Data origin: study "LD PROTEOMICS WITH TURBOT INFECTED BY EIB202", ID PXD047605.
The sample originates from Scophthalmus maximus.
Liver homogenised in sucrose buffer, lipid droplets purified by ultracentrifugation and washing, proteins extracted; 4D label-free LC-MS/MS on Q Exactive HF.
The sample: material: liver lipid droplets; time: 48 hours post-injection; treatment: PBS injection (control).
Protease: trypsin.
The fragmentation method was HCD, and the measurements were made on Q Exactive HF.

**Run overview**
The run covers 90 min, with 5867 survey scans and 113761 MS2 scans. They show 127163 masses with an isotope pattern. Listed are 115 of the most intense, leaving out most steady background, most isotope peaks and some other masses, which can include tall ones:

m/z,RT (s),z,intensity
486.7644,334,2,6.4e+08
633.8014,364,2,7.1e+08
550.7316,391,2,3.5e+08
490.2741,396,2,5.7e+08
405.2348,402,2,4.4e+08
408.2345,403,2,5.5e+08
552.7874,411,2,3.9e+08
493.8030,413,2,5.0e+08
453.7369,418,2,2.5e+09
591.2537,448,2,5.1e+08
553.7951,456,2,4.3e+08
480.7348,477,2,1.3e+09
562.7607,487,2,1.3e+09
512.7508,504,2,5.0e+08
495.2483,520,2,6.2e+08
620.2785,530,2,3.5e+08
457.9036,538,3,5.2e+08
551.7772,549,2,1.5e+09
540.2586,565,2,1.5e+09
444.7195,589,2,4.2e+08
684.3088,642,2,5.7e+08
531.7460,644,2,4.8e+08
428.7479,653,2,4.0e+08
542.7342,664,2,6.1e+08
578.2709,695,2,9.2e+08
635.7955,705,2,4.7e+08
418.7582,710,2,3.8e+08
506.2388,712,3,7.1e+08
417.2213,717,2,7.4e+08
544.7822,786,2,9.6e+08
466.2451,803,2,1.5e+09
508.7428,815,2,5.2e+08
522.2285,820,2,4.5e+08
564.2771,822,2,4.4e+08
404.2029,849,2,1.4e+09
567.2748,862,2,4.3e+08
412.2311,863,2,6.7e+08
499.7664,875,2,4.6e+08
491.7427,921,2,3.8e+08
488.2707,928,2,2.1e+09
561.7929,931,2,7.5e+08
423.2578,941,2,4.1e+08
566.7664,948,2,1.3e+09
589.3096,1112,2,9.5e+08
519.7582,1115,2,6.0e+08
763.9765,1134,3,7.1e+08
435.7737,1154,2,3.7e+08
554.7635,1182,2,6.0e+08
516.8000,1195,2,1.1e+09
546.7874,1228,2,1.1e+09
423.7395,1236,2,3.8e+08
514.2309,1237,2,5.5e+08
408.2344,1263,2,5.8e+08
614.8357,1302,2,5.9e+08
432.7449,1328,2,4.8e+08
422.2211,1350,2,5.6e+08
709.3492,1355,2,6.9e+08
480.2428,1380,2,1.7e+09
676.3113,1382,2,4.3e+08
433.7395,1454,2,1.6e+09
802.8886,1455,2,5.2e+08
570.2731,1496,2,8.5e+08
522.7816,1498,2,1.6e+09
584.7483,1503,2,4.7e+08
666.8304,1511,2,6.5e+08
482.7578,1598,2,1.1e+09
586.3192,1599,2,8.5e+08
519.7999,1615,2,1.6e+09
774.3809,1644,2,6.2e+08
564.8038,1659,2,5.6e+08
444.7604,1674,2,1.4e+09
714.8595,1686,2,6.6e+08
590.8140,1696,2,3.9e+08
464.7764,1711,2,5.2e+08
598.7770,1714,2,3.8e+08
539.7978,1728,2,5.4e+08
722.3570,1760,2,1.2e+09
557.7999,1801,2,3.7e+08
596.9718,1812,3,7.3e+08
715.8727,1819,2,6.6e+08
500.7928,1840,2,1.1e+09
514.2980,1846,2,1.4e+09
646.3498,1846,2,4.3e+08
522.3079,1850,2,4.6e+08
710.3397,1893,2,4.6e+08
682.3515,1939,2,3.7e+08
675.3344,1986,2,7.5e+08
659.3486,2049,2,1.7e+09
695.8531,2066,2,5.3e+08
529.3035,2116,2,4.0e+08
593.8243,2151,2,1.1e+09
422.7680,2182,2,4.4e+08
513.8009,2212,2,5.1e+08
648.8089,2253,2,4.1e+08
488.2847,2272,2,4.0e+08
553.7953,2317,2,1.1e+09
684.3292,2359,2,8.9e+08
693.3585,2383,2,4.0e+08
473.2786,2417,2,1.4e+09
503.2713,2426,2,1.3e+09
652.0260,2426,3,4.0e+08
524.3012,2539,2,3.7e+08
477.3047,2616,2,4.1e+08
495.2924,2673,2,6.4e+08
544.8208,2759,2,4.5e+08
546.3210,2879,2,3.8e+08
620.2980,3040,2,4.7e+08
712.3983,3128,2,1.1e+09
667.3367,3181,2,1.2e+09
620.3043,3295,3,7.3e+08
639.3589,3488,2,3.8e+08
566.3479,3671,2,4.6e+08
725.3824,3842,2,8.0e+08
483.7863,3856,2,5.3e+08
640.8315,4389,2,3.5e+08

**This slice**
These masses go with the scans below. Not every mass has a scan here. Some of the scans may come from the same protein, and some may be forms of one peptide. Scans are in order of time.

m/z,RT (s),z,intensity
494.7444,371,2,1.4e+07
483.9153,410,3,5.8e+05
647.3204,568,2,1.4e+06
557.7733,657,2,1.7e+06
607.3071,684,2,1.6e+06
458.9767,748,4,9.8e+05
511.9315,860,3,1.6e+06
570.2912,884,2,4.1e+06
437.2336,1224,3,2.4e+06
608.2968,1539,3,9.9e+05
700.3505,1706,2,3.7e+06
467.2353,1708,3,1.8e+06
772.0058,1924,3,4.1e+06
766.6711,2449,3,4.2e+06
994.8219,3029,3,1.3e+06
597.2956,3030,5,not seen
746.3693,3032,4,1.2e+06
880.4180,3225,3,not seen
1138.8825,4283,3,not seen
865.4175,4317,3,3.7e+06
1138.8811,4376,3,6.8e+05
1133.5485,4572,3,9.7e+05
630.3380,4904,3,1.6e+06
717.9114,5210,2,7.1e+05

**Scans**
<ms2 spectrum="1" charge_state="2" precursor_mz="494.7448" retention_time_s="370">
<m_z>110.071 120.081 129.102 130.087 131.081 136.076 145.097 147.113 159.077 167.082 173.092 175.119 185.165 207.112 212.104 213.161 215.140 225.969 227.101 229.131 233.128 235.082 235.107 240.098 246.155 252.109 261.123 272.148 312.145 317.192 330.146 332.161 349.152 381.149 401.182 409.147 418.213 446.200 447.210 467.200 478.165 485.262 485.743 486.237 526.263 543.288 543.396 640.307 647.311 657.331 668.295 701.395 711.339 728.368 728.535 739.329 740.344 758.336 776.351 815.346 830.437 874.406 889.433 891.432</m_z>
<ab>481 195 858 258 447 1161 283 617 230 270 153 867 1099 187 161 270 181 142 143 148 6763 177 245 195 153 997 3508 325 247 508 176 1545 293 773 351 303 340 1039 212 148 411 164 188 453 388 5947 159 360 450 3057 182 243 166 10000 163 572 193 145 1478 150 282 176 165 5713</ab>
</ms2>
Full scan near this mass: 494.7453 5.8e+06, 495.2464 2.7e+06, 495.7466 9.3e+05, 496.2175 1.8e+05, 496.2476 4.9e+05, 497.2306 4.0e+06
Sequence: PYANPEAAR
Match probability: 99%
Protein: Cytochrome c1, heme protein, mitochondrial (LOC118308783, A0A8D2ZJS9)
Explained peaks: 136.076: Y immonium | 175.119: y1 | 207.112: YA-CO internal | 212.104: NP internal | 227.101: PE internal | 229.131: y2-NH3 | 233.128: a2 | 235.107: YA internal | 246.155: y2 | 261.123: b2 | 272.148: y5++ | 317.192: y3 | 332.161: b3 | 349.152: YAN internal | 446.200: b4 | 485.743: precursor-H2O++ | 486.237: precursor-NH3++ | 526.263: y5-NH3 | 543.288: y5 | 640.307: y6-NH3 | 657.331: y6 | 711.339: y7-NH3 | 728.368: y7 | 874.406: y8-NH3 | 891.432: y8

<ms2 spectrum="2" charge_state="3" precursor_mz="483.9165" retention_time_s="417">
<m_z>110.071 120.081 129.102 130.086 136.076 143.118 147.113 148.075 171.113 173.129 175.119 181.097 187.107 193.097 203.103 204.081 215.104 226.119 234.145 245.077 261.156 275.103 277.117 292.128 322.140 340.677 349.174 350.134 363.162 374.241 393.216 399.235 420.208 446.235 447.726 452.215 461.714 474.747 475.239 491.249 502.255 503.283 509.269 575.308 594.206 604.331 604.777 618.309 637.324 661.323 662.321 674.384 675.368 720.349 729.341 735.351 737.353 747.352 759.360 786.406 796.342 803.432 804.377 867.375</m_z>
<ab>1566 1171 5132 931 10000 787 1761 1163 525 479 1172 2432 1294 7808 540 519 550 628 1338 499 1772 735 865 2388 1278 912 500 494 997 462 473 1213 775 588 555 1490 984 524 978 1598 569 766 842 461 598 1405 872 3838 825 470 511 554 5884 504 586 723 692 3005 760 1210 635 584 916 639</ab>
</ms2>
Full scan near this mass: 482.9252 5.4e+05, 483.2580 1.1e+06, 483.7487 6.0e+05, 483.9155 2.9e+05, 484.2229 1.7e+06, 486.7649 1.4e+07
Sequence: KLFADAEDEQKR
Match probability: 70%
Protein: Vesicle-fusing ATPase (SMAX5B_020517, A0A2U9CNE0), if the peptide is right
Explained peaks: 120.081: F immonium | 175.119: y1 | 575.308: b5 | 604.777: y10++ | 661.323: y11++ | 804.377: y6

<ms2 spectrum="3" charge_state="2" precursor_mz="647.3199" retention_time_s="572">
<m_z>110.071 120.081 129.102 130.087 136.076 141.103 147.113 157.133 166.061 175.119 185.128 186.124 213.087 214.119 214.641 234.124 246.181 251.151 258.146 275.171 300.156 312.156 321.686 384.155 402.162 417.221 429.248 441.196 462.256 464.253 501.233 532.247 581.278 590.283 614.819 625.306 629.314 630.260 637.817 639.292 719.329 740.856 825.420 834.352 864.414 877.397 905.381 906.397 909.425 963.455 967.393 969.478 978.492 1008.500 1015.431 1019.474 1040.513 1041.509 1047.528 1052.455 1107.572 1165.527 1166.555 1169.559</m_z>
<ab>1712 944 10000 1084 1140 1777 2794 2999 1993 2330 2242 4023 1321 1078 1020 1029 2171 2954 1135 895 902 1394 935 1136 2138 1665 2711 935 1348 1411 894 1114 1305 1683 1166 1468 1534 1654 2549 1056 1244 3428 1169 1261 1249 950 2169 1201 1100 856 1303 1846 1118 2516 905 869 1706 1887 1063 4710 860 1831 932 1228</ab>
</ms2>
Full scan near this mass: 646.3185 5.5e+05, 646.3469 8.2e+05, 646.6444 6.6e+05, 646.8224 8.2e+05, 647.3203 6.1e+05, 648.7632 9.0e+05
Sequence: KLFADAEDEQK
Match probability: 99%
Protein: Vesicle-fusing ATPase (SMAX5B_020517, A0A2U9CNE0)
Explained peaks: 120.081: F immonium | 129.102: y1-H2O | 130.087: y1-NH3 | 147.113: y1 | 258.146: y2-NH3 | 275.171: y2 | 501.233: y4-H2O | 719.329: y6 | 834.352: y7 | 905.381: y8 | 1019.474: b9 | 1052.455: y9 | 1165.527: y10

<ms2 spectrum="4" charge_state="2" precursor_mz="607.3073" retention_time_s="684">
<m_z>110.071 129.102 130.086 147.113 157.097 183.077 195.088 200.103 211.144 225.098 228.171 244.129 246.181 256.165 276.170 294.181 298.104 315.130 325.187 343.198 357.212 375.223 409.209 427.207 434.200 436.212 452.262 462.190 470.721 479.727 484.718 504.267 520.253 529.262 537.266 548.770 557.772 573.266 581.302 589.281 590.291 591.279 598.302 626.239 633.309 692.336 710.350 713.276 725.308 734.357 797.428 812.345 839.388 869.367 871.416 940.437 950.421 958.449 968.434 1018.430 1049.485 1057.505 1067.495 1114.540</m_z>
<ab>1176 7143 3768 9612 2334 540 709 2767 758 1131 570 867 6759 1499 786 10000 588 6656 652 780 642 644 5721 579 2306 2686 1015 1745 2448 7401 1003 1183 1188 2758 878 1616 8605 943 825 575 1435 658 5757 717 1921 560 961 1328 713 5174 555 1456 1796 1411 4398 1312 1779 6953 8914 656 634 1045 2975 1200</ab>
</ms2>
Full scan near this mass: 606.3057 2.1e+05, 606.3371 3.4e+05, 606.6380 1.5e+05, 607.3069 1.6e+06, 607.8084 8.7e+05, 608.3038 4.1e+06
Sequence: VGVSHTEEEVK
Match probability: 99%
Protein: Cytochrome c1, heme protein, mitochondrial (LOC118308783, A0A8D2ZJS9)
Explained peaks: 110.071: H immonium | 129.102: a2 | 130.086: y1-NH3 | 147.113: y1 | 157.097: b2 | 225.098: SH internal | 228.171: a3 | 244.129: GVS internal | 246.181: y2 | 256.165: b3 | 325.187: b4-H2O | 343.198: b4 | 357.212: y3-H2O | 375.223: y3 | 427.207: y7-H2O++ | 436.212: y7++ | 470.721: y8-H2O++ | 479.727: y8++ | 484.718: b9++ | 504.267: y4 | 520.253: y9-H2O++ | 529.262: y9++ | 548.770: y10-H2O++ | 557.772: y10++ | 581.302: b6 | 598.302: precursor-H2O++ | 633.309: y5 | 692.336: b7-H2O | 710.350: b7 | 734.357: y6 | 839.388: b8 | 871.416: y7 | 940.437: y8-H2O | 950.421: b9-H2O | 958.449: y8 | 968.434: b9 | 1049.485: b10-H2O | 1067.495: b10 | 1114.540: y10

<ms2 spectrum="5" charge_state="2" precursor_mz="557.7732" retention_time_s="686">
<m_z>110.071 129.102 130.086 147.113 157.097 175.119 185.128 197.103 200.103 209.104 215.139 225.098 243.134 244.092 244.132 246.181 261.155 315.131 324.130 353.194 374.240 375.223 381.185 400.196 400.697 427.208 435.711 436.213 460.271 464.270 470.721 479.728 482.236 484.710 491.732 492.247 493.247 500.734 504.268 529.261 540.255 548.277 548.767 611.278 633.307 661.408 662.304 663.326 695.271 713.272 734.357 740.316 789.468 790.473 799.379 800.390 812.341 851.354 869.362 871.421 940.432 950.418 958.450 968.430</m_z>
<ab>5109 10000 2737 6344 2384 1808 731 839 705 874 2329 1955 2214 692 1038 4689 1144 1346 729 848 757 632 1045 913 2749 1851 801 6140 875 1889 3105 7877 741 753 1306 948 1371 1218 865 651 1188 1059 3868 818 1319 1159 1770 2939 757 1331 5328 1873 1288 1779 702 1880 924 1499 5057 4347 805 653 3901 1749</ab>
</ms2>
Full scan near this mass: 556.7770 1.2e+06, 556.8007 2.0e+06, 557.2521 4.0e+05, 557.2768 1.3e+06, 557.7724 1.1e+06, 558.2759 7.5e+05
Relative to scan 4, this peptide measures about 99.07 Da lighter. The peaks in common include that scan's y4, y5, y6, y7, y7++, y8, y8++ and y9++. Moved by the same mass: scan 4's b3 to 157.097 (b2 here), b4 to 244.132 (b3 here), b6 to 482.236 (b5 here), b7 to 611.278 (b6 here), b8 to 740.316 (b7 here).
Sequence: GVSHTEEEVK
Match probability: 99%
Protein: Cytochrome c1, heme protein, mitochondrial (LOC118308783, A0A8D2ZJS9)
Explained peaks: 110.071: H immonium | 129.102: a2 | 130.086: y1-NH3 | 147.113: y1 | 157.097: b2 | 197.103: SH-CO internal | 225.098: SH internal | 244.132: b3 | 246.181: y2 | 353.194: a4 | 375.223: y3 | 381.185: b4 | 427.208: y7-H2O++ | 436.213: y7++ | 470.721: y8-H2O++ | 479.728: y8++ | 482.236: b5 | 504.268: y4 | 529.261: y9++ | 548.767: precursor-H2O++ | 611.278: b6 | 633.307: y5 | 734.357: y6 | 740.316: b7 | 851.354: b8-H2O | 869.362: b8 | 871.421: y7 | 940.432: y8-H2O | 950.418: b9-H2O | 958.450: y8 | 968.430: b9

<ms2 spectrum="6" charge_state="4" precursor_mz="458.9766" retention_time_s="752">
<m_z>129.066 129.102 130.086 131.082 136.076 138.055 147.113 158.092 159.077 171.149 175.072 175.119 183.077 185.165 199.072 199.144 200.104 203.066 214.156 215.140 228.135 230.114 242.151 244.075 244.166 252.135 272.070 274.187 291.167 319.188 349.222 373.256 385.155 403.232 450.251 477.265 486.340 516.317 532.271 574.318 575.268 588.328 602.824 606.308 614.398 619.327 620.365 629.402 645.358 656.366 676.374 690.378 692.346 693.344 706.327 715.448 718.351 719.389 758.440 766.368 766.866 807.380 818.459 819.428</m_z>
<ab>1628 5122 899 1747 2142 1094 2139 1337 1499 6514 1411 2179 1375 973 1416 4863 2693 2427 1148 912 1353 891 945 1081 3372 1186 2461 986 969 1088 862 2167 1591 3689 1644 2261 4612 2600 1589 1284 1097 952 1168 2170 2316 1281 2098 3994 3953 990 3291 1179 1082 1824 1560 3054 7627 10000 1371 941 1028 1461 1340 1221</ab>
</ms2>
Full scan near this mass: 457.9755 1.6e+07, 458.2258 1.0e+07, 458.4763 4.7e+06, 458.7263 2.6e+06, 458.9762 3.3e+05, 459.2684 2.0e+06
Sequence: no confident match

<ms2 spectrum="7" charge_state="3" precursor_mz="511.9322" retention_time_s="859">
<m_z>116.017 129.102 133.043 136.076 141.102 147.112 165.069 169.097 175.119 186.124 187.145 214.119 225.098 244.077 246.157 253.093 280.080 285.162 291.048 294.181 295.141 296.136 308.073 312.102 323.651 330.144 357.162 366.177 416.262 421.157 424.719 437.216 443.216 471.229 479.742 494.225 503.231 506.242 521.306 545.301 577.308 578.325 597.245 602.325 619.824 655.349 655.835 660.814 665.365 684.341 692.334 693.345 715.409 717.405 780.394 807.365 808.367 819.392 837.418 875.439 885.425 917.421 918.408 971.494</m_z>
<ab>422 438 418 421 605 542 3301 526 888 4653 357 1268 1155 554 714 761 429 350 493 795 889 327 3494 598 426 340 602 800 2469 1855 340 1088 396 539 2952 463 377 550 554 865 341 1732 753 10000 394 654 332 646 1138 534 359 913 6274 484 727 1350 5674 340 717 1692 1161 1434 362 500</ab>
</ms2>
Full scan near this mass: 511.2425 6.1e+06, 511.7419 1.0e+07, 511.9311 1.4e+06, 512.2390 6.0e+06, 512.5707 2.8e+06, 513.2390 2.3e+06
Sequence: SHAGPLSSLDHASVR
Match probability: 50%
Protein: Cytochrome c1, heme protein, mitochondrial (LOC118308783, A0A8D2ZJS9), if the peptide is right
Explained peaks: 175.119: y1 | 225.098: b2 | 285.162: y5++ | 296.136: b3 | 619.824: y12++ | 655.349: y13++ | 684.341: y6 | 780.394: y7-NH3 | 971.494: y9

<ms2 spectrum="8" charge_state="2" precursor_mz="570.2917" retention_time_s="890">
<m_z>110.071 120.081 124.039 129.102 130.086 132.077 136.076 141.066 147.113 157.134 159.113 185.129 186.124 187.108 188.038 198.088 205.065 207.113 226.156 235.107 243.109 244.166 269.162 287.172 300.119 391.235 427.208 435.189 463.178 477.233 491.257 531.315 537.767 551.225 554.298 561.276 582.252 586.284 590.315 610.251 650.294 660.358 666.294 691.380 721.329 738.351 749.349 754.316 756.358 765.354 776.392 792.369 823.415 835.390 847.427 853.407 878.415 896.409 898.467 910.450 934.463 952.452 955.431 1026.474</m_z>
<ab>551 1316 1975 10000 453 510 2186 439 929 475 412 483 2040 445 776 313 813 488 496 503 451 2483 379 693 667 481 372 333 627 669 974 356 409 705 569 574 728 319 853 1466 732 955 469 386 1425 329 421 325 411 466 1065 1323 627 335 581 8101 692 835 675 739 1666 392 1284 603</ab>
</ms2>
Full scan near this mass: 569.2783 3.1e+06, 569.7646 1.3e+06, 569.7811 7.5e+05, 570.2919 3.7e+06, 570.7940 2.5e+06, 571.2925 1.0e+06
Sequence: TGKPSDYFPK
Match probability: 99%
Protein: Cytochrome c1, heme protein, mitochondrial (LOC118308783, A0A8D2ZJS9)
Explained peaks: 120.081: F immonium | 129.102: y1-H2O | 130.086: y1-NH3 | 136.076: Y immonium | 141.066: b2-H2O | 147.113: y1 | 226.156: y2-H2O | 244.166: y2 | 269.162: b3-H2O | 287.172: b3 | 300.119: PSD internal | 391.235: y3 | 427.208: y7++ | 491.257: y8++ | 554.298: y4 | 586.284: b6 | 610.251: PSDYF internal | 738.351: y6-H2O | 749.349: b7 | 756.358: y6 | 853.407: y7 | 896.409: b8

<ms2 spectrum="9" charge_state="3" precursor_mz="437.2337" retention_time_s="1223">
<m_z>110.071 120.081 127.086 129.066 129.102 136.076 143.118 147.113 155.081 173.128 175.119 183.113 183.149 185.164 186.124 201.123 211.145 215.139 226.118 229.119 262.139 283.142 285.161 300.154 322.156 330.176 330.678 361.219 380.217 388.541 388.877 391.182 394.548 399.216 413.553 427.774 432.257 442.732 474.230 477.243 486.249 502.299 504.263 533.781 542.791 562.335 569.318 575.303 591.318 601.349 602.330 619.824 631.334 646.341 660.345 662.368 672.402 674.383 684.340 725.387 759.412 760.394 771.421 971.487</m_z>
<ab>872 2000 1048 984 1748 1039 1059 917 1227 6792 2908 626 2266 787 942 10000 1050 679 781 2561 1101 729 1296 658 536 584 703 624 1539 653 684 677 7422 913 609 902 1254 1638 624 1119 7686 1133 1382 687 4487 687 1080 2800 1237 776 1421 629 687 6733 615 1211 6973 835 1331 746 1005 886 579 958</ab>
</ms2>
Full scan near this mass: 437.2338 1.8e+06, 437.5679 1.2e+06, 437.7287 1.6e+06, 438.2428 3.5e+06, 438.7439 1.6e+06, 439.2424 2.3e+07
Sequence: AGPLSSLDHASVR
Match probability: 99%
Protein: Cytochrome c1, heme protein, mitochondrial (LOC118308783, A0A8D2ZJS9)
Explained peaks: 110.071: H immonium | 129.066: b2 | 175.119: y1 | 226.118: b3 | 285.161: y5++ | 361.219: y3 | 394.548: y11+++ | 399.216: y7++ | 413.553: y12+++ | 432.257: y4 | 442.732: y8++ | 477.243: y9-H2O++ | 486.249: y9++ | 533.781: y10-H2O++ | 542.791: y10++ | 569.318: y5 | 591.318: y11++ | 619.824: y12++ | 684.340: y6 | 971.487: y9

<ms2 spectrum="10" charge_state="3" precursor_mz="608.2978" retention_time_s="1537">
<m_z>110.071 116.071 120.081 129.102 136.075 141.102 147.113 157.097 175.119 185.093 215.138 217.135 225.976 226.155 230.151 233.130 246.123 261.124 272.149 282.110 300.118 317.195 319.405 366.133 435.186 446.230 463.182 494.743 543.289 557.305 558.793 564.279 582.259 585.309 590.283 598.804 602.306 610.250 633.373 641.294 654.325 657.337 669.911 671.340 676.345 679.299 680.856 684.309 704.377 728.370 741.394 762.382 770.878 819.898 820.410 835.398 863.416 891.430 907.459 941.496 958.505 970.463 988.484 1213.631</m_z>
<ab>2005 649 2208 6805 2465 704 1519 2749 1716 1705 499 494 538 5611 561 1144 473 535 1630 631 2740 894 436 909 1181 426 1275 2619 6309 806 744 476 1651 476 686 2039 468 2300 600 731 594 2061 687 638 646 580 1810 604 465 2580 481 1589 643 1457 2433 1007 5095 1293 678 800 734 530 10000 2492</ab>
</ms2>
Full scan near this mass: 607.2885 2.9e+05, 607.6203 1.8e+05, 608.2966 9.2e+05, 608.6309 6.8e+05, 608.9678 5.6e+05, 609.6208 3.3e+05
Compared with scan 1, the neutral mass is about 834.40 Da heavier. The peaks in common include that scan's y1, y3, y5, y5++, y6, y7 and y8.
Sequence: PSDYFPKPYANPEAAR
Match probability: 99%
Protein: Cytochrome c1, heme protein, mitochondrial (LOC118308783, A0A8D2ZJS9)
Explained peaks: 120.081: F immonium | 136.075: Y immonium | 157.097: a2 | 175.119: y1 | 185.093: b2 | 226.155: PK internal | 233.130: PY-CO internal | 261.124: PY internal | 272.149: y5++ | 282.110: b3-H2O | 300.118: b3 | 317.195: y3 | 435.186: a4 | 446.230: y4 | 463.182: b4 | 494.743: y9++ | 543.289: y5 | 557.305: PKPYA internal | 558.793: y10++ | 582.259: a5 | 598.804: y11-NH3++ | 610.250: b5 | 657.337: y6 | 680.856: y12++ | 728.370: y7 | 762.382: y13++ | 819.898: y14++ | 835.398: b7 | 863.416: y15++ | 891.430: y8 | 970.463: y9-H2O | 988.484: y9 | 1213.631: y11

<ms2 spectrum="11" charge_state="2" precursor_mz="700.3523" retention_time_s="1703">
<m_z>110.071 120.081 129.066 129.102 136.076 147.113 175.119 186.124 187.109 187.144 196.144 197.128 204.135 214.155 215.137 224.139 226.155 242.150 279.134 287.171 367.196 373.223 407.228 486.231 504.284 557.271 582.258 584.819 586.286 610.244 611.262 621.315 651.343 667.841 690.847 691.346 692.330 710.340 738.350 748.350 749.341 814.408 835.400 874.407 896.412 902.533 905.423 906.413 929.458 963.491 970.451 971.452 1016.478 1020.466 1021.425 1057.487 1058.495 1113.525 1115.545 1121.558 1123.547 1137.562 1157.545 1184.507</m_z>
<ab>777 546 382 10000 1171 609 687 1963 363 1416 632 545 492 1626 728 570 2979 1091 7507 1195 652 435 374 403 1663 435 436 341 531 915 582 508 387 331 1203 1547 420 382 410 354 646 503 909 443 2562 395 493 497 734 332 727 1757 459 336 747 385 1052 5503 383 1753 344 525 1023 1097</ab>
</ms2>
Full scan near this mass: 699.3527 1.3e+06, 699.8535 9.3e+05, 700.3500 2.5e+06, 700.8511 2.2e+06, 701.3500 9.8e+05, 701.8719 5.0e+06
Relative to scan 8, this peptide measures about 260.12 Da heavier. The peaks in common include scan 8's b3, b6, b7 and b8. Shifted by that mass: scan 8's y1 to 407.228 (y3 here), y2 to 504.284 (y4 here), y3 to 651.343 (y5 here), y4 to 814.408 (y6 here), y6 to 1016.478 (y8 here).
Sequence: TGKPSDYFPKPY
Match probability: 99%
Protein: Cytochrome c1, heme protein, mitochondrial (LOC118308783, A0A8D2ZJS9)
Explained peaks: 120.081: F immonium | 136.076: Y immonium | 186.124: GK internal | 226.155: KP internal | 279.134: y2 | 287.171: b3 | 367.196: b4-NH3 | 373.223: FPK internal | 407.228: y3 | 504.284: y4 | 557.271: y9++ | 586.286: b6 | 621.315: y10++ | 651.343: y5 | 691.346: precursor-H2O++ | 749.341: b7 | 814.408: y6 | 896.412: b8 | 929.458: y7 | 1016.478: y8 | 1113.525: y9 | 1121.558: b10

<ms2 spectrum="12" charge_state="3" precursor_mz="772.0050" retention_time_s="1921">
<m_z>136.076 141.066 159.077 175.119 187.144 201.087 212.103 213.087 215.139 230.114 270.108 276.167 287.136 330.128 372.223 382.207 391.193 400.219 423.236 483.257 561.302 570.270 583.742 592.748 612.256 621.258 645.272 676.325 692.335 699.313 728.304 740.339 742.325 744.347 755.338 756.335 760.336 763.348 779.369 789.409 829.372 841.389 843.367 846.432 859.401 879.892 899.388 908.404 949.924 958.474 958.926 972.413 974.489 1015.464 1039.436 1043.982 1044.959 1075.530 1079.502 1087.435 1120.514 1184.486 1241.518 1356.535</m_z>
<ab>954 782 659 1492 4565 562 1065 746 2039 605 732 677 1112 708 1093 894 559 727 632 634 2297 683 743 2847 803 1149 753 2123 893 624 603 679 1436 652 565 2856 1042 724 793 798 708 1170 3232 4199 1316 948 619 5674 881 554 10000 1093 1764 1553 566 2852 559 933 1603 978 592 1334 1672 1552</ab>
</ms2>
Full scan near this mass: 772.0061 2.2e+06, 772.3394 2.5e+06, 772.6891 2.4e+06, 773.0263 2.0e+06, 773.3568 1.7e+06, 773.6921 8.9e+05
Sequence: TIAEESEVVDGPDESGEM[Oxidation]FTR
Match probability: 99%
Protein: Cytochrome c1, heme protein, mitochondrial (LOC118308783, A0A8D2ZJS9)
Explained peaks: 175.119: y1 | 187.144: a2 | 215.139: b2 | 270.108: DGP internal | 276.167: y2 | 330.128: AEE internal | 423.236: y3 | 570.270: y4 | 583.742: y10-H2O++ | 592.748: y10++ | 612.256: y11-H2O++ | 621.258: y11++ | 692.335: y6-CH4SO | 699.313: y5 | 728.304: y13++ | 742.325: b7-H2O | 756.335: y6 | 760.336: b7 | 779.369: y7-CH4SO | 841.389: b8-H2O | 843.367: y7 | 859.401: b8 | 958.474: b9 | 972.413: y8 | 1087.435: y9 | 1184.486: y10 | 1241.518: y11 | 1356.535: y12

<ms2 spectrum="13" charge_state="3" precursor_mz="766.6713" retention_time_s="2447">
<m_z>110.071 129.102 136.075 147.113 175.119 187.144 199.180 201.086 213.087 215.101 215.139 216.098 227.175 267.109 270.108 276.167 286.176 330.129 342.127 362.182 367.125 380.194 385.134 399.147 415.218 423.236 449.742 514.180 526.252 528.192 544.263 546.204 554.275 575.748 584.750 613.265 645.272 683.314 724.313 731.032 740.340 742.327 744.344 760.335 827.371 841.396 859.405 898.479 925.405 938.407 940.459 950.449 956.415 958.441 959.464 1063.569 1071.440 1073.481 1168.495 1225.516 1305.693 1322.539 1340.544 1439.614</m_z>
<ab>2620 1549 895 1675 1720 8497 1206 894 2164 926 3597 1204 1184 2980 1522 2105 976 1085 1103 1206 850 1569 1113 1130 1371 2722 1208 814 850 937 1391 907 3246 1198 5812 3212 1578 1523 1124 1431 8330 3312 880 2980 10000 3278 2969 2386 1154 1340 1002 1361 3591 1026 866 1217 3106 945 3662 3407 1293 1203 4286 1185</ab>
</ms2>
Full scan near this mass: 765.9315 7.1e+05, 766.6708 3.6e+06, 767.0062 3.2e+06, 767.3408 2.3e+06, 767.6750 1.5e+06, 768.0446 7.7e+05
Against scan 12, this peptide measures about 16.00 Da lighter. The peaks in common include that scan's b2, b7, b8, y1, y2 and y3. Moved by the same mass: that scan's y4 to 554.275, y5 to 683.314, y6 to 740.340, y7 to 827.371, y8 to 956.415.
Sequence: TIAEESEVVDGPDESGEMFTR
Match probability: 99%
Protein: Cytochrome c1, heme protein, mitochondrial (LOC118308783, A0A8D2ZJS9)
Explained peaks: 175.119: y1 | 187.144: a2 | 201.086: AE internal | 213.087: PD internal | 215.101: VD internal | 215.139: b2 | 270.108: DGP internal | 276.167: y2 | 286.176: b3 | 330.129: AEE internal | 342.127: PDE internal | 385.134: DGPD internal | 415.218: b4 | 423.236: y3 | 526.252: b5-H2O | 544.263: b5 | 554.275: y4 | 575.748: y10-H2O++ | 584.750: y10++ | 613.265: y11++ | 683.314: y5 | 740.340: y6 | 742.327: b7-H2O | 760.335: b7 | 827.371: y7 | 841.396: b8-H2O | 859.405: b8 | 938.407: y8-H2O | 940.459: b9-H2O | 956.415: y8 | 1071.440: y9 | 1168.495: y10 | 1225.516: y11 | 1322.539: y12-H2O | 1340.544: y12 | 1439.614: y13

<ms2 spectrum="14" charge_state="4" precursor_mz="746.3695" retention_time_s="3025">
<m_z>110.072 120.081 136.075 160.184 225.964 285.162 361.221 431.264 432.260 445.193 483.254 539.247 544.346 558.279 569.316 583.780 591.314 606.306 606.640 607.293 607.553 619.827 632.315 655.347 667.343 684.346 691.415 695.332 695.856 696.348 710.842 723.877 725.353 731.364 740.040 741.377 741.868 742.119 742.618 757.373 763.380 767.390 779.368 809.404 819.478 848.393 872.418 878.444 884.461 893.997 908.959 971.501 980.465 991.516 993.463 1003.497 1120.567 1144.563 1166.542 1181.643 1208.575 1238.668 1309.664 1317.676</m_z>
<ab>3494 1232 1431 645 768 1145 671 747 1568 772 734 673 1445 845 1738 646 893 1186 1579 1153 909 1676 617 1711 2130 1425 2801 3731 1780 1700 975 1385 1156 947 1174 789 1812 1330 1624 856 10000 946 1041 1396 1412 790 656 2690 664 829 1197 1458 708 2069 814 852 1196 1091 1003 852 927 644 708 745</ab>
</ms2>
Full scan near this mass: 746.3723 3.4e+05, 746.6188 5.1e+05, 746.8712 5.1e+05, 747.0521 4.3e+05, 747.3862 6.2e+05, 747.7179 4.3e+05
Against scan 9, this peptide measures about 1672.77 Da heavier. Shared peaks include scan 9's y3, y4, y5, y5++, y6, y9, y11++ and y12++.
Sequence: SDLELHPPNYPWSHAGPLSSLDHASVR
Match probability: 99%
Protein: Cytochrome c1, heme protein, mitochondrial (LOC118308783, A0A8D2ZJS9)
Explained peaks: 110.072: H immonium | 136.075: Y immonium | 285.162: y5++ | 361.221: y3 | 432.260: y4 | 445.193: b4 | 558.279: b5 | 569.316: y5 | 583.780: b10++ | 591.314: y11++ | 606.306: y17+++ | 606.640: y17+++ 13C | 619.827: y12++ | 632.315: b11++ | 655.347: y13++ | 667.343: a6 | 684.346: y6 | 695.332: b6 | 695.856: y25++++ | 723.877: y14++ | 725.353: b12++ | 741.868: precursor-H2O++++ | 742.119: precursor-NH3++++ | 763.380: y21+++ | 767.390: y15++ | 884.461: y8 | 908.959: y17++ | 971.501: y9 | 1003.497: b9 | 1144.563: y21++ | 1166.542: b10 | 1181.643: y11 | 1238.668: y12 | 1309.664: y13

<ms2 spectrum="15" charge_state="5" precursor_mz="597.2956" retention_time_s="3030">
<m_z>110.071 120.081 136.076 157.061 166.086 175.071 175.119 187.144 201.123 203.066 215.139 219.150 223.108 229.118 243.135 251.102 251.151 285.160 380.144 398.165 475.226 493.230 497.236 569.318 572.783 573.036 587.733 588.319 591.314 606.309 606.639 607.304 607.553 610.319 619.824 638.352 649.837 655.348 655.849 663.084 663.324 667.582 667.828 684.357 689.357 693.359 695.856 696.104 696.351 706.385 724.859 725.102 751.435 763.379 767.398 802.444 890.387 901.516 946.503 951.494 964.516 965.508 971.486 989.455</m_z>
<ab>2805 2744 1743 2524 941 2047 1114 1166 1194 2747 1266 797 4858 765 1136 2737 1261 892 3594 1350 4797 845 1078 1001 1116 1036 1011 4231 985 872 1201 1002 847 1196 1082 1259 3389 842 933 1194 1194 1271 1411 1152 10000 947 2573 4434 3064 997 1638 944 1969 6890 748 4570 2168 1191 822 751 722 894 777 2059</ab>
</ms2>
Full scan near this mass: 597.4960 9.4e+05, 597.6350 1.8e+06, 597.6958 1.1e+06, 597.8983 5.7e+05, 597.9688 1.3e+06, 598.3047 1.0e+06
The same neutral mass as scan 14, at another charge and at about the same time. Recurring here: that scan's y5++, y9, y11++, y12++, y13++, y15++, y17+++ and y21+++.
Sequence: SDLELHPPNYPWSHAGPLSSLDHASVR
Match probability: 90%
Protein: Cytochrome c1, heme protein, mitochondrial (LOC118308783, A0A8D2ZJS9)
Explained peaks: 110.071: H immonium | 136.076: Y immonium | 175.071: a2 | 175.119: y1 | 203.066: b2 | 285.160: y5++ | 569.318: y5 | 591.314: y11++ | 606.309: y17+++ | 606.639: y17+++ 13C | 619.824: y12++ | 655.348: y13++ | 655.849: y13++ 13C | 763.379: y21+++ | 767.398: y15++ | 971.486: y9

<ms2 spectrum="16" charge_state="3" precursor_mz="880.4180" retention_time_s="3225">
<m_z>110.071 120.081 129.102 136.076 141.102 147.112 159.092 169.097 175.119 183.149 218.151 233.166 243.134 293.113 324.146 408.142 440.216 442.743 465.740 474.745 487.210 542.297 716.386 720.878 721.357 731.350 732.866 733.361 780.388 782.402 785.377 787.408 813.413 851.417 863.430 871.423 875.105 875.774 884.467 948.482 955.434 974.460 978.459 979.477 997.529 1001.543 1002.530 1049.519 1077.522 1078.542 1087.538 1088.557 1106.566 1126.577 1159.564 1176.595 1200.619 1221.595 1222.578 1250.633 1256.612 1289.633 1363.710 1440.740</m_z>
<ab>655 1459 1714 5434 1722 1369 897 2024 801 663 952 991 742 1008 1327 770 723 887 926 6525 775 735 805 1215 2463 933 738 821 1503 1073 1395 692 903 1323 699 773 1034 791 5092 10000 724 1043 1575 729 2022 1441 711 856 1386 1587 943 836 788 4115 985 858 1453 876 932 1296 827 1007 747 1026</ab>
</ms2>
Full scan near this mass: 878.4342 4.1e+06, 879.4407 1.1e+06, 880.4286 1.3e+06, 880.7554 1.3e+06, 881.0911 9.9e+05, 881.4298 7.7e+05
Sequence: APPIYNEVLEYEDGTPATM[Oxidation]SQVAK
Match probability: 90%
Protein: Cytochrome c1, heme protein, mitochondrial (LOC118308783, A0A8D2ZJS9)
Explained peaks: 129.102: y1-H2O | 136.076: Y immonium | 141.102: a2 | 147.112: y1 | 169.097: b2 | 218.151: y2 | 243.134: LE internal | 293.113: EY internal | 408.142: YED internal | 442.743: y9-CH4SO++ | 465.740: y9-H2O++ | 474.745: y9++ | 542.297: b5 | 780.388: y7 | 785.377: b7 | 851.417: y8 | 884.467: b8 | 948.482: y9 | 997.529: b9 | 1049.519: y10 | 1088.557: y11-H2O | 1106.566: y11 | 1126.577: b10 | 1221.595: y12 | 1289.633: b11

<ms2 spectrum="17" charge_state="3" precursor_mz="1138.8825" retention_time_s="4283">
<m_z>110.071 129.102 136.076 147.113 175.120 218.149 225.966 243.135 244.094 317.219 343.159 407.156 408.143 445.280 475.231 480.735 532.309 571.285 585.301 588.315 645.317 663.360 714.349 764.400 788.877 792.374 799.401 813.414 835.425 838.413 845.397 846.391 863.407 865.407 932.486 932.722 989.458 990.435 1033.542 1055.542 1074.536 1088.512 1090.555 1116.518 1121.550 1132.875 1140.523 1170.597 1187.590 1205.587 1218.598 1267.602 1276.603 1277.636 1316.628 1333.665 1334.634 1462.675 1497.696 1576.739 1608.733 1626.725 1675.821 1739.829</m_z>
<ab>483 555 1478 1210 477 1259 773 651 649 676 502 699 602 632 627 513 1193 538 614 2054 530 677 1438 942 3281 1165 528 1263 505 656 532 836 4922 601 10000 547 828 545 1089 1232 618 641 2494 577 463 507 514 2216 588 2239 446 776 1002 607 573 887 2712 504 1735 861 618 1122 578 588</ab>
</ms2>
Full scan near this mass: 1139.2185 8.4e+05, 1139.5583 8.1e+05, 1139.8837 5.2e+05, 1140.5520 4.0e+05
Sequence: FAGQAIGM[Oxidation]APPIYNEVLEYEDGTPATMSQVAK
Match probability: 99%
Protein: Cytochrome c1, heme protein, mitochondrial (LOC118308783, A0A8D2ZJS9)
Explained peaks: 129.102: y1-H2O | 136.076: Y immonium | 147.113: y1 | 218.149: y2 | 243.135: LE internal | 244.094: NE internal | 317.219: y3 | 343.159: NEV internal | 407.156: YNE internal | 408.143: YED internal | 445.280: y4 | 475.231: b5 | 532.309: y5 | 571.285: b6-NH3 | 585.301: PPIYN internal | 588.315: b6 | 663.360: y6 | 714.349: PPIYNE internal | 764.400: y7 | 792.374: b8 | 835.425: y8 | 845.397: b9-H2O | 846.391: b9-NH3 | 863.407: b9 | 932.486: y9 | 1033.542: y10 | 1090.555: y11 | 1132.875: precursor-H2O+++ | 1170.597: b12 | 1187.590: y12-H2O | 1205.587: y12 | 1267.602: y23-H2O++ | 1276.603: y23++ | 1316.628: b13-NH3 | 1333.665: b13 | 1334.634: y13 | 1497.696: y14 | 1576.739: b15 | 1608.733: y15-H2O | 1626.725: y15 | 1675.821: b16 | 1739.829: y16

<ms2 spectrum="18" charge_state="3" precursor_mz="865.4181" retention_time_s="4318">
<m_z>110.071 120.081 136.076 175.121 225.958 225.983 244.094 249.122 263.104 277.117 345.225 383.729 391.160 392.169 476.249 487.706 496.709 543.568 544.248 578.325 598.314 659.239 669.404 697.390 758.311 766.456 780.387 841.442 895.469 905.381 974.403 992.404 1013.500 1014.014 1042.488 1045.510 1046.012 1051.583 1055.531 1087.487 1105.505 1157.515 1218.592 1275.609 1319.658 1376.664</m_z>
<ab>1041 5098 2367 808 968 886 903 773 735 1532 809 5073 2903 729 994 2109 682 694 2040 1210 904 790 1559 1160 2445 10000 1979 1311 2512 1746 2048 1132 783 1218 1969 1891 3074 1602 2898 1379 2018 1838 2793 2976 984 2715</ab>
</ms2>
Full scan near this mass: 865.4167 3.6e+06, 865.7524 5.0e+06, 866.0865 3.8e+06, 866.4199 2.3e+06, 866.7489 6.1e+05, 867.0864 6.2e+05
Sequence: HGGEDYVFSLLTGYC[Carbamidomethyl]EPPAGVAVR
Match probability: 99%
Protein: Cytochrome c1, heme protein, mitochondrial (LOC118308783, A0A8D2ZJS9)
Explained peaks: 110.071: H immonium | 120.081: F immonium | 136.076: Y immonium | 175.121: y1 | 244.094: GGE internal | 345.225: y3 | 383.729: y8++ | 487.706: b9-H2O++ | 496.709: b9++ | 544.248: b10-H2O++ | 659.239: b6 | 669.404: y7 | 758.311: b7 | 766.456: y8 | 905.381: b8 | 974.403: b9-H2O | 992.404: b9 | 1055.531: y10 | 1087.487: b10-H2O | 1105.505: b10 | 1218.592: b11 | 1275.609: y12 | 1376.664: b13

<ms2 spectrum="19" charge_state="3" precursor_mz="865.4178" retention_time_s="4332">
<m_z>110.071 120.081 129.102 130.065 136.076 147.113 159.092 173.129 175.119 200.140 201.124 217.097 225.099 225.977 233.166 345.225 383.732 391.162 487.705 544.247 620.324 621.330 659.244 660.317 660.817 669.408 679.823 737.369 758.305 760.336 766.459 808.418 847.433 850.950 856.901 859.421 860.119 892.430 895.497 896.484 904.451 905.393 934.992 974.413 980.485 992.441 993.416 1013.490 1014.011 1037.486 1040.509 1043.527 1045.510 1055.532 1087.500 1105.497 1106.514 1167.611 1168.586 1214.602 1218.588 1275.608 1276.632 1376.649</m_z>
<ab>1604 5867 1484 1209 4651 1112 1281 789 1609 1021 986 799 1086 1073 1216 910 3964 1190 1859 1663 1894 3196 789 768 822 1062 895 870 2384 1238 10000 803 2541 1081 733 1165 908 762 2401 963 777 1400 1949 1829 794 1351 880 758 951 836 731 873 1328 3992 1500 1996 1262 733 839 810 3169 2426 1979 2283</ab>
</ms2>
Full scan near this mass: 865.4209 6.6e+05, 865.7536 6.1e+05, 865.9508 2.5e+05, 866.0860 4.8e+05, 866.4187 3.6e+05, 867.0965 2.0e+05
The same precursor as scan 18 and at about the same time. Shared peaks include scan 18's b13, y1, y3, y7, y8, y8++, y10 and y12.
Sequence: HGGEDYVFSLLTGYC[Carbamidomethyl]EPPAGVAVR
Match probability: 99%
Protein: Cytochrome c1, heme protein, mitochondrial (LOC118308783, A0A8D2ZJS9)
Explained peaks: 110.071: H immonium | 120.081: F immonium | 136.076: Y immonium | 173.129: SL-CO internal | 175.119: y1 | 201.124: SL internal | 345.225: y3 | 383.732: y8++ | 487.705: b9-H2O++ | 544.247: b10-H2O++ | 659.244: b6 | 660.317: b12++ | 660.817: b12++ 13C | 669.408: y7 | 679.823: b13-H2O++ | 758.305: b7 | 766.459: y8 | 859.421: precursor-H2O+++ | 895.497: y9 | 974.413: b9-H2O | 1055.532: y10 | 1105.497: b10 | 1218.588: b11 | 1275.608: y12 | 1376.649: b13

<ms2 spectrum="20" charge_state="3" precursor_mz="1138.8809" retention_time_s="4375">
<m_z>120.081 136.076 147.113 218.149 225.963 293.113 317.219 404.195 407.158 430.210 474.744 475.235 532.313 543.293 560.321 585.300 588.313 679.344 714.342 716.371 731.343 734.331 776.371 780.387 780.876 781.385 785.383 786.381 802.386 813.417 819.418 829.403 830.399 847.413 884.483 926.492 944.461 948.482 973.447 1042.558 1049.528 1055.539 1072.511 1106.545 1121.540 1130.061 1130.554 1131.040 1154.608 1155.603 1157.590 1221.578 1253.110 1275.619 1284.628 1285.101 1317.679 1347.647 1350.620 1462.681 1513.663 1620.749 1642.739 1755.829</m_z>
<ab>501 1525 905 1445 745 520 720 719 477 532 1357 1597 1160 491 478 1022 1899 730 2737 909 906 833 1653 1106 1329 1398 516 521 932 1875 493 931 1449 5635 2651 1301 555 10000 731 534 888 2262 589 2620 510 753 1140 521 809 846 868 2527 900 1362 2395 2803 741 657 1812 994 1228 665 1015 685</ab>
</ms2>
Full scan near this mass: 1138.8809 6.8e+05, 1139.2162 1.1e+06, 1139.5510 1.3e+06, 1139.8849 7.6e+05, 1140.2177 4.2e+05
Same precursor as scan 17, but 2 min later. A modification may sit on another residue here, which would move the fragments between the two sites. Recurring here: that scan's b5, b6, y1, y2, y3 and y5.
Sequence: FAGQAIGMAPPIYNEVLEYEDGTPATM[Oxidation]SQVAK
Match probability: 99%
Protein: Cytochrome c1, heme protein, mitochondrial (LOC118308783, A0A8D2ZJS9)
Explained peaks: 120.081: F immonium | 136.076: Y immonium | 147.113: y1 | 218.149: y2 | 293.113: EY internal | 317.219: y3 | 404.195: b4 | 407.158: YNE internal | 474.744: y9++ | 475.235: b5 | 532.313: y5 | 560.321: a6 | 585.300: PPIYN internal | 588.313: b6 | 679.344: y6 | 714.342: PPIYNE internal | 776.371: b8 | 780.387: y7 | 819.418: a9 | 829.403: b9-H2O | 830.399: b9-NH3 | 847.413: b9 | 884.483: y9-CH4SO | 944.461: b10 | 948.482: y9 | 1042.558: y11-CH4SO | 1049.528: y10 | 1106.545: y11 | 1154.608: b12 | 1155.603: b12 13C | 1221.578: y12 | 1275.619: y23-H2O++ | 1284.628: y23++ | 1317.679: b13 | 1350.620: y13 | 1513.663: y14 | 1642.739: y15 | 1755.829: y16

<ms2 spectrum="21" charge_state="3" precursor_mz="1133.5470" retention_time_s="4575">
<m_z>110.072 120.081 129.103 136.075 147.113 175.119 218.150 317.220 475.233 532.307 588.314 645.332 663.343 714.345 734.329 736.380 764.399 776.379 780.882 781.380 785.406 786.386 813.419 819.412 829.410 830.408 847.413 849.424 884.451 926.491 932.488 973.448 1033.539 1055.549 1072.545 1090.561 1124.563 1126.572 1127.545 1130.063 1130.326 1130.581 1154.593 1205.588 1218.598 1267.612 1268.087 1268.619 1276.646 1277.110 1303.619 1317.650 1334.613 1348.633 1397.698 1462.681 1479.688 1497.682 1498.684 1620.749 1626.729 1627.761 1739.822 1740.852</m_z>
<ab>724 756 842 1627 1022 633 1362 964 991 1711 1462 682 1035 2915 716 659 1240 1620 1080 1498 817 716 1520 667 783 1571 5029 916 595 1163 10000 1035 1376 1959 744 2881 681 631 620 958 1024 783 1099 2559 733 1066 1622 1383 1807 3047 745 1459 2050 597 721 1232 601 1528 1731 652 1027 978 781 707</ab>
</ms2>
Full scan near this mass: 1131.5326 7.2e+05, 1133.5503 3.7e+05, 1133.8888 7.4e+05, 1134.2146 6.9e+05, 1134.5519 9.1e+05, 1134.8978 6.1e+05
Relative to scan 20, the neutral mass is about 16.00 Da lighter. The peaks in common include scan 20's b8, b9, b12, b13, y1, y2, y3 and y5. Moved by the same mass: scan 20's y6 to 663.343, y7 to 764.399, y9 to 932.488, y10 to 1033.539, y11 to 1090.561.
Sequence: FAGQAIGMAPPIYNEVLEYEDGTPATMSQVAK
Match probability: 99%
Protein: Cytochrome c1, heme protein, mitochondrial (LOC118308783, A0A8D2ZJS9)
Explained peaks: 120.081: F immonium | 129.103: y1-H2O | 136.075: Y immonium | 147.113: y1 | 218.150: y2 | 317.220: y3 | 475.233: b5 | 532.307: y5 | 588.314: b6 | 645.332: b7 | 663.343: y6 | 714.345: PPIYNE internal | 764.399: y7 | 776.379: b8 | 829.410: b9-H2O | 847.413: b9 | 932.488: y9 | 1033.539: y10 | 1072.545: y11-H2O | 1090.561: y11 | 1127.545: precursor-H2O+++ | 1154.593: b12 | 1205.588: y12 | 1267.612: y23-H2O++ | 1268.087: y23-NH3++ | 1303.619: y24-NH3++ | 1317.650: b13 | 1334.613: y13 | 1462.681: y27++ | 1479.688: y14-H2O | 1497.682: y14 | 1498.684: y14 13C | 1626.729: y15 | 1739.822: y16

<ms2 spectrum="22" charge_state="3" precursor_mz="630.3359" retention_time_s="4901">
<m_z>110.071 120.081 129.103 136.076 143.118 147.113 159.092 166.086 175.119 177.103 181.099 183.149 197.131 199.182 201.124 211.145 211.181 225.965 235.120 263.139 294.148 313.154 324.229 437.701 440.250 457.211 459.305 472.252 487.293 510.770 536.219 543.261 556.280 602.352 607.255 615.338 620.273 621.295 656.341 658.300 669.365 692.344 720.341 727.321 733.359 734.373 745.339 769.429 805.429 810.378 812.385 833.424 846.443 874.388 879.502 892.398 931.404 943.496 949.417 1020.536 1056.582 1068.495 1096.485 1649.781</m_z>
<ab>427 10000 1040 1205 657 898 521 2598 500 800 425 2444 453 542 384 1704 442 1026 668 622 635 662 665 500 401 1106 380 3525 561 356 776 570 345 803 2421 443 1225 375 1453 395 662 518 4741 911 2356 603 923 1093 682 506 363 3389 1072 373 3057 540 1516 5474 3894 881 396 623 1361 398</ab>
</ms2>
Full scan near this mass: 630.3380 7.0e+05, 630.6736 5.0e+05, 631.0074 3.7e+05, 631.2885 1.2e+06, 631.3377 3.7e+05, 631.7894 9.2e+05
Sequence: MLM[Dioxidation]GAAILIPLLYYM[Oxidation]K
Match probability: 65%
Not ruled out: M[Dioxidation]LMGAAILIPLLYYM[Oxidation]K - 20%
Protein: Cytochrome c1, heme protein, mitochondrial (LOC118308783, A0A8D2ZJS9)
Explained peaks (first sequence): 129.103: y1-H2O | 136.076: Y immonium | 147.113: y1 | 294.148: y2 | 324.229: LIP internal | 440.250: y7-CH4SO++ | 457.211: y3 | 472.252: y7++ | 487.293: PLLY internal | 536.219: b5 | 556.280: y4-CH4SO | 607.255: b6 | 620.273: y4 | 669.365: y5-CH4SO | 692.344: a7 | 720.341: b7 | 733.359: y5 | 805.429: a8 | 833.424: b8 | 846.443: y6 | 879.502: y7-CH4SO | 943.496: y7 | 1056.582: y8

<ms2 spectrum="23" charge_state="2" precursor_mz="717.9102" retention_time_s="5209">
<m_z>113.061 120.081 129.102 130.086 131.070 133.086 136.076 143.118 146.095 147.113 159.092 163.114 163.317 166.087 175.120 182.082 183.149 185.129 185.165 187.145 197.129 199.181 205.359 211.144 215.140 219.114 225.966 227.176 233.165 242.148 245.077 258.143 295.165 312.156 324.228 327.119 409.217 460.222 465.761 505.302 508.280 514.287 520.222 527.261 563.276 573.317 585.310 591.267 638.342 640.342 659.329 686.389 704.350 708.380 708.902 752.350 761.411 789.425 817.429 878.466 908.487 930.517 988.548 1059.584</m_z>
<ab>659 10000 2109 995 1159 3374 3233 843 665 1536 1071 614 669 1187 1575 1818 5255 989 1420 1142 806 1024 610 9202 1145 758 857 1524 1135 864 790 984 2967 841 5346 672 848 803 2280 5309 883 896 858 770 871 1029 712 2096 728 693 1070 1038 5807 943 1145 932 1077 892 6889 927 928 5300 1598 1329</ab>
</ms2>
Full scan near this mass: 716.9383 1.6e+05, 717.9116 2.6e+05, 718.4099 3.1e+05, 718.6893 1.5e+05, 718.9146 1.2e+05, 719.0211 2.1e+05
Sequence: MLM[Oxidation]GAAILIPLLY
Match probability: 75%
Not ruled out: M[Oxidation]LMGAAILIPLLY - 25%
Protein: Cytochrome c1, heme protein, mitochondrial (LOC118308783, A0A8D2ZJS9)
Explained peaks (first sequence): 136.076: Y immonium | 182.082: y1 | 295.165: y2 | 324.228: LIP internal | 505.302: y4 | 520.222: b5 | 527.261: b6-CH4SO | 591.267: b6 | 704.350: b7 | 708.902: precursor-H2O++ | 817.429: b8 | 930.517: b9

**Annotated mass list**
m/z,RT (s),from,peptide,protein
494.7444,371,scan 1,PYANPEAAR,"Cytochrome c1, heme protein, mitochondrial (A0A8D2ZJS9)"
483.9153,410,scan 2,KLFADAEDEQKR (uncertain),"Vesicle-fusing ATPase (A0A2U9CNE0), if the peptide is right"
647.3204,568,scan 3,KLFADAEDEQK,Vesicle-fusing ATPase (A0A2U9CNE0)
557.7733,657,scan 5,GVSHTEEEVK,"Cytochrome c1, heme protein, mitochondrial (A0A8D2ZJS9)"
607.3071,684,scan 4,VGVSHTEEEVK,"Cytochrome c1, heme protein, mitochondrial (A0A8D2ZJS9)"
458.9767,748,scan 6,unassigned,-
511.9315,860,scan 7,SHAGPLSSLDHASVR (only a guess),"Cytochrome c1, heme protein, mitochondrial (A0A8D2ZJS9), if the peptide is right"
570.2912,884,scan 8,TGKPSDYFPK,"Cytochrome c1, heme protein, mitochondrial (A0A8D2ZJS9)"
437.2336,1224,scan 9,AGPLSSLDHASVR,"Cytochrome c1, heme protein, mitochondrial (A0A8D2ZJS9)"
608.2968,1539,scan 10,PSDYFPKPYANPEAAR,"Cytochrome c1, heme protein, mitochondrial (A0A8D2ZJS9)"
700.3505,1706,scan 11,TGKPSDYFPKPY,"Cytochrome c1, heme protein, mitochondrial (A0A8D2ZJS9)"
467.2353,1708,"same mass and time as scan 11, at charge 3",TGKPSDYFPKPY,"Cytochrome c1, heme protein, mitochondrial (A0A8D2ZJS9)"
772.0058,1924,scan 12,TIAEESEVVDGPDESGEM[Oxidation]FTR,"Cytochrome c1, heme protein, mitochondrial (A0A8D2ZJS9)"
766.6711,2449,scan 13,TIAEESEVVDGPDESGEMFTR,"Cytochrome c1, heme protein, mitochondrial (A0A8D2ZJS9)"
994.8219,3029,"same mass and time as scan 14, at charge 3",SDLELHPPNYPWSHAGPLSSLDHASVR,"Cytochrome c1, heme protein, mitochondrial (A0A8D2ZJS9)"
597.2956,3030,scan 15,SDLELHPPNYPWSHAGPLSSLDHASVR,"Cytochrome c1, heme protein, mitochondrial (A0A8D2ZJS9)"
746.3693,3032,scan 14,SDLELHPPNYPWSHAGPLSSLDHASVR,"Cytochrome c1, heme protein, mitochondrial (A0A8D2ZJS9)"
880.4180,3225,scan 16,APPIYNEVLEYEDGTPATM[Oxidation]SQVAK,"Cytochrome c1, heme protein, mitochondrial (A0A8D2ZJS9)"
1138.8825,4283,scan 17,FAGQAIGM[Oxidation]APPIYNEVLEYEDGTPATMSQVAK,"Cytochrome c1, heme protein, mitochondrial (A0A8D2ZJS9)"
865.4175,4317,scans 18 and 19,HGGEDYVFSLLTGYC[Carbamidomethyl]EPPAGVAVR,"Cytochrome c1, heme protein, mitochondrial (A0A8D2ZJS9)"
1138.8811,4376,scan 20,FAGQAIGMAPPIYNEVLEYEDGTPATM[Oxidation]SQVAK,"Cytochrome c1, heme protein, mitochondrial (A0A8D2ZJS9)"
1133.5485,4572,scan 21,FAGQAIGMAPPIYNEVLEYEDGTPATMSQVAK,"Cytochrome c1, heme protein, mitochondrial (A0A8D2ZJS9)"
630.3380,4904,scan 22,MLM[Dioxidation]GAAILIPLLYYM[Oxidation]K (site uncertain),"Cytochrome c1, heme protein, mitochondrial (A0A8D2ZJS9)"
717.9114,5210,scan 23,MLM[Oxidation]GAAILIPLLY (site uncertain),"Cytochrome c1, heme protein, mitochondrial (A0A8D2ZJS9)"

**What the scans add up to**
- Scans 1, 4, 5, 8, 9, 10, 11, 12, 13, 14, 15, 16, 17, 18, 19, 20, 21, 22 and 23: 14 peptides of Cytochrome c1, heme protein, mitochondrial (LOC118308783, A0A8D2ZJS9). These scans cover residues 123-149, 174-224, 243-266, 275-306 and 330-345 of its 363 residues. Scan 7 may belong here too.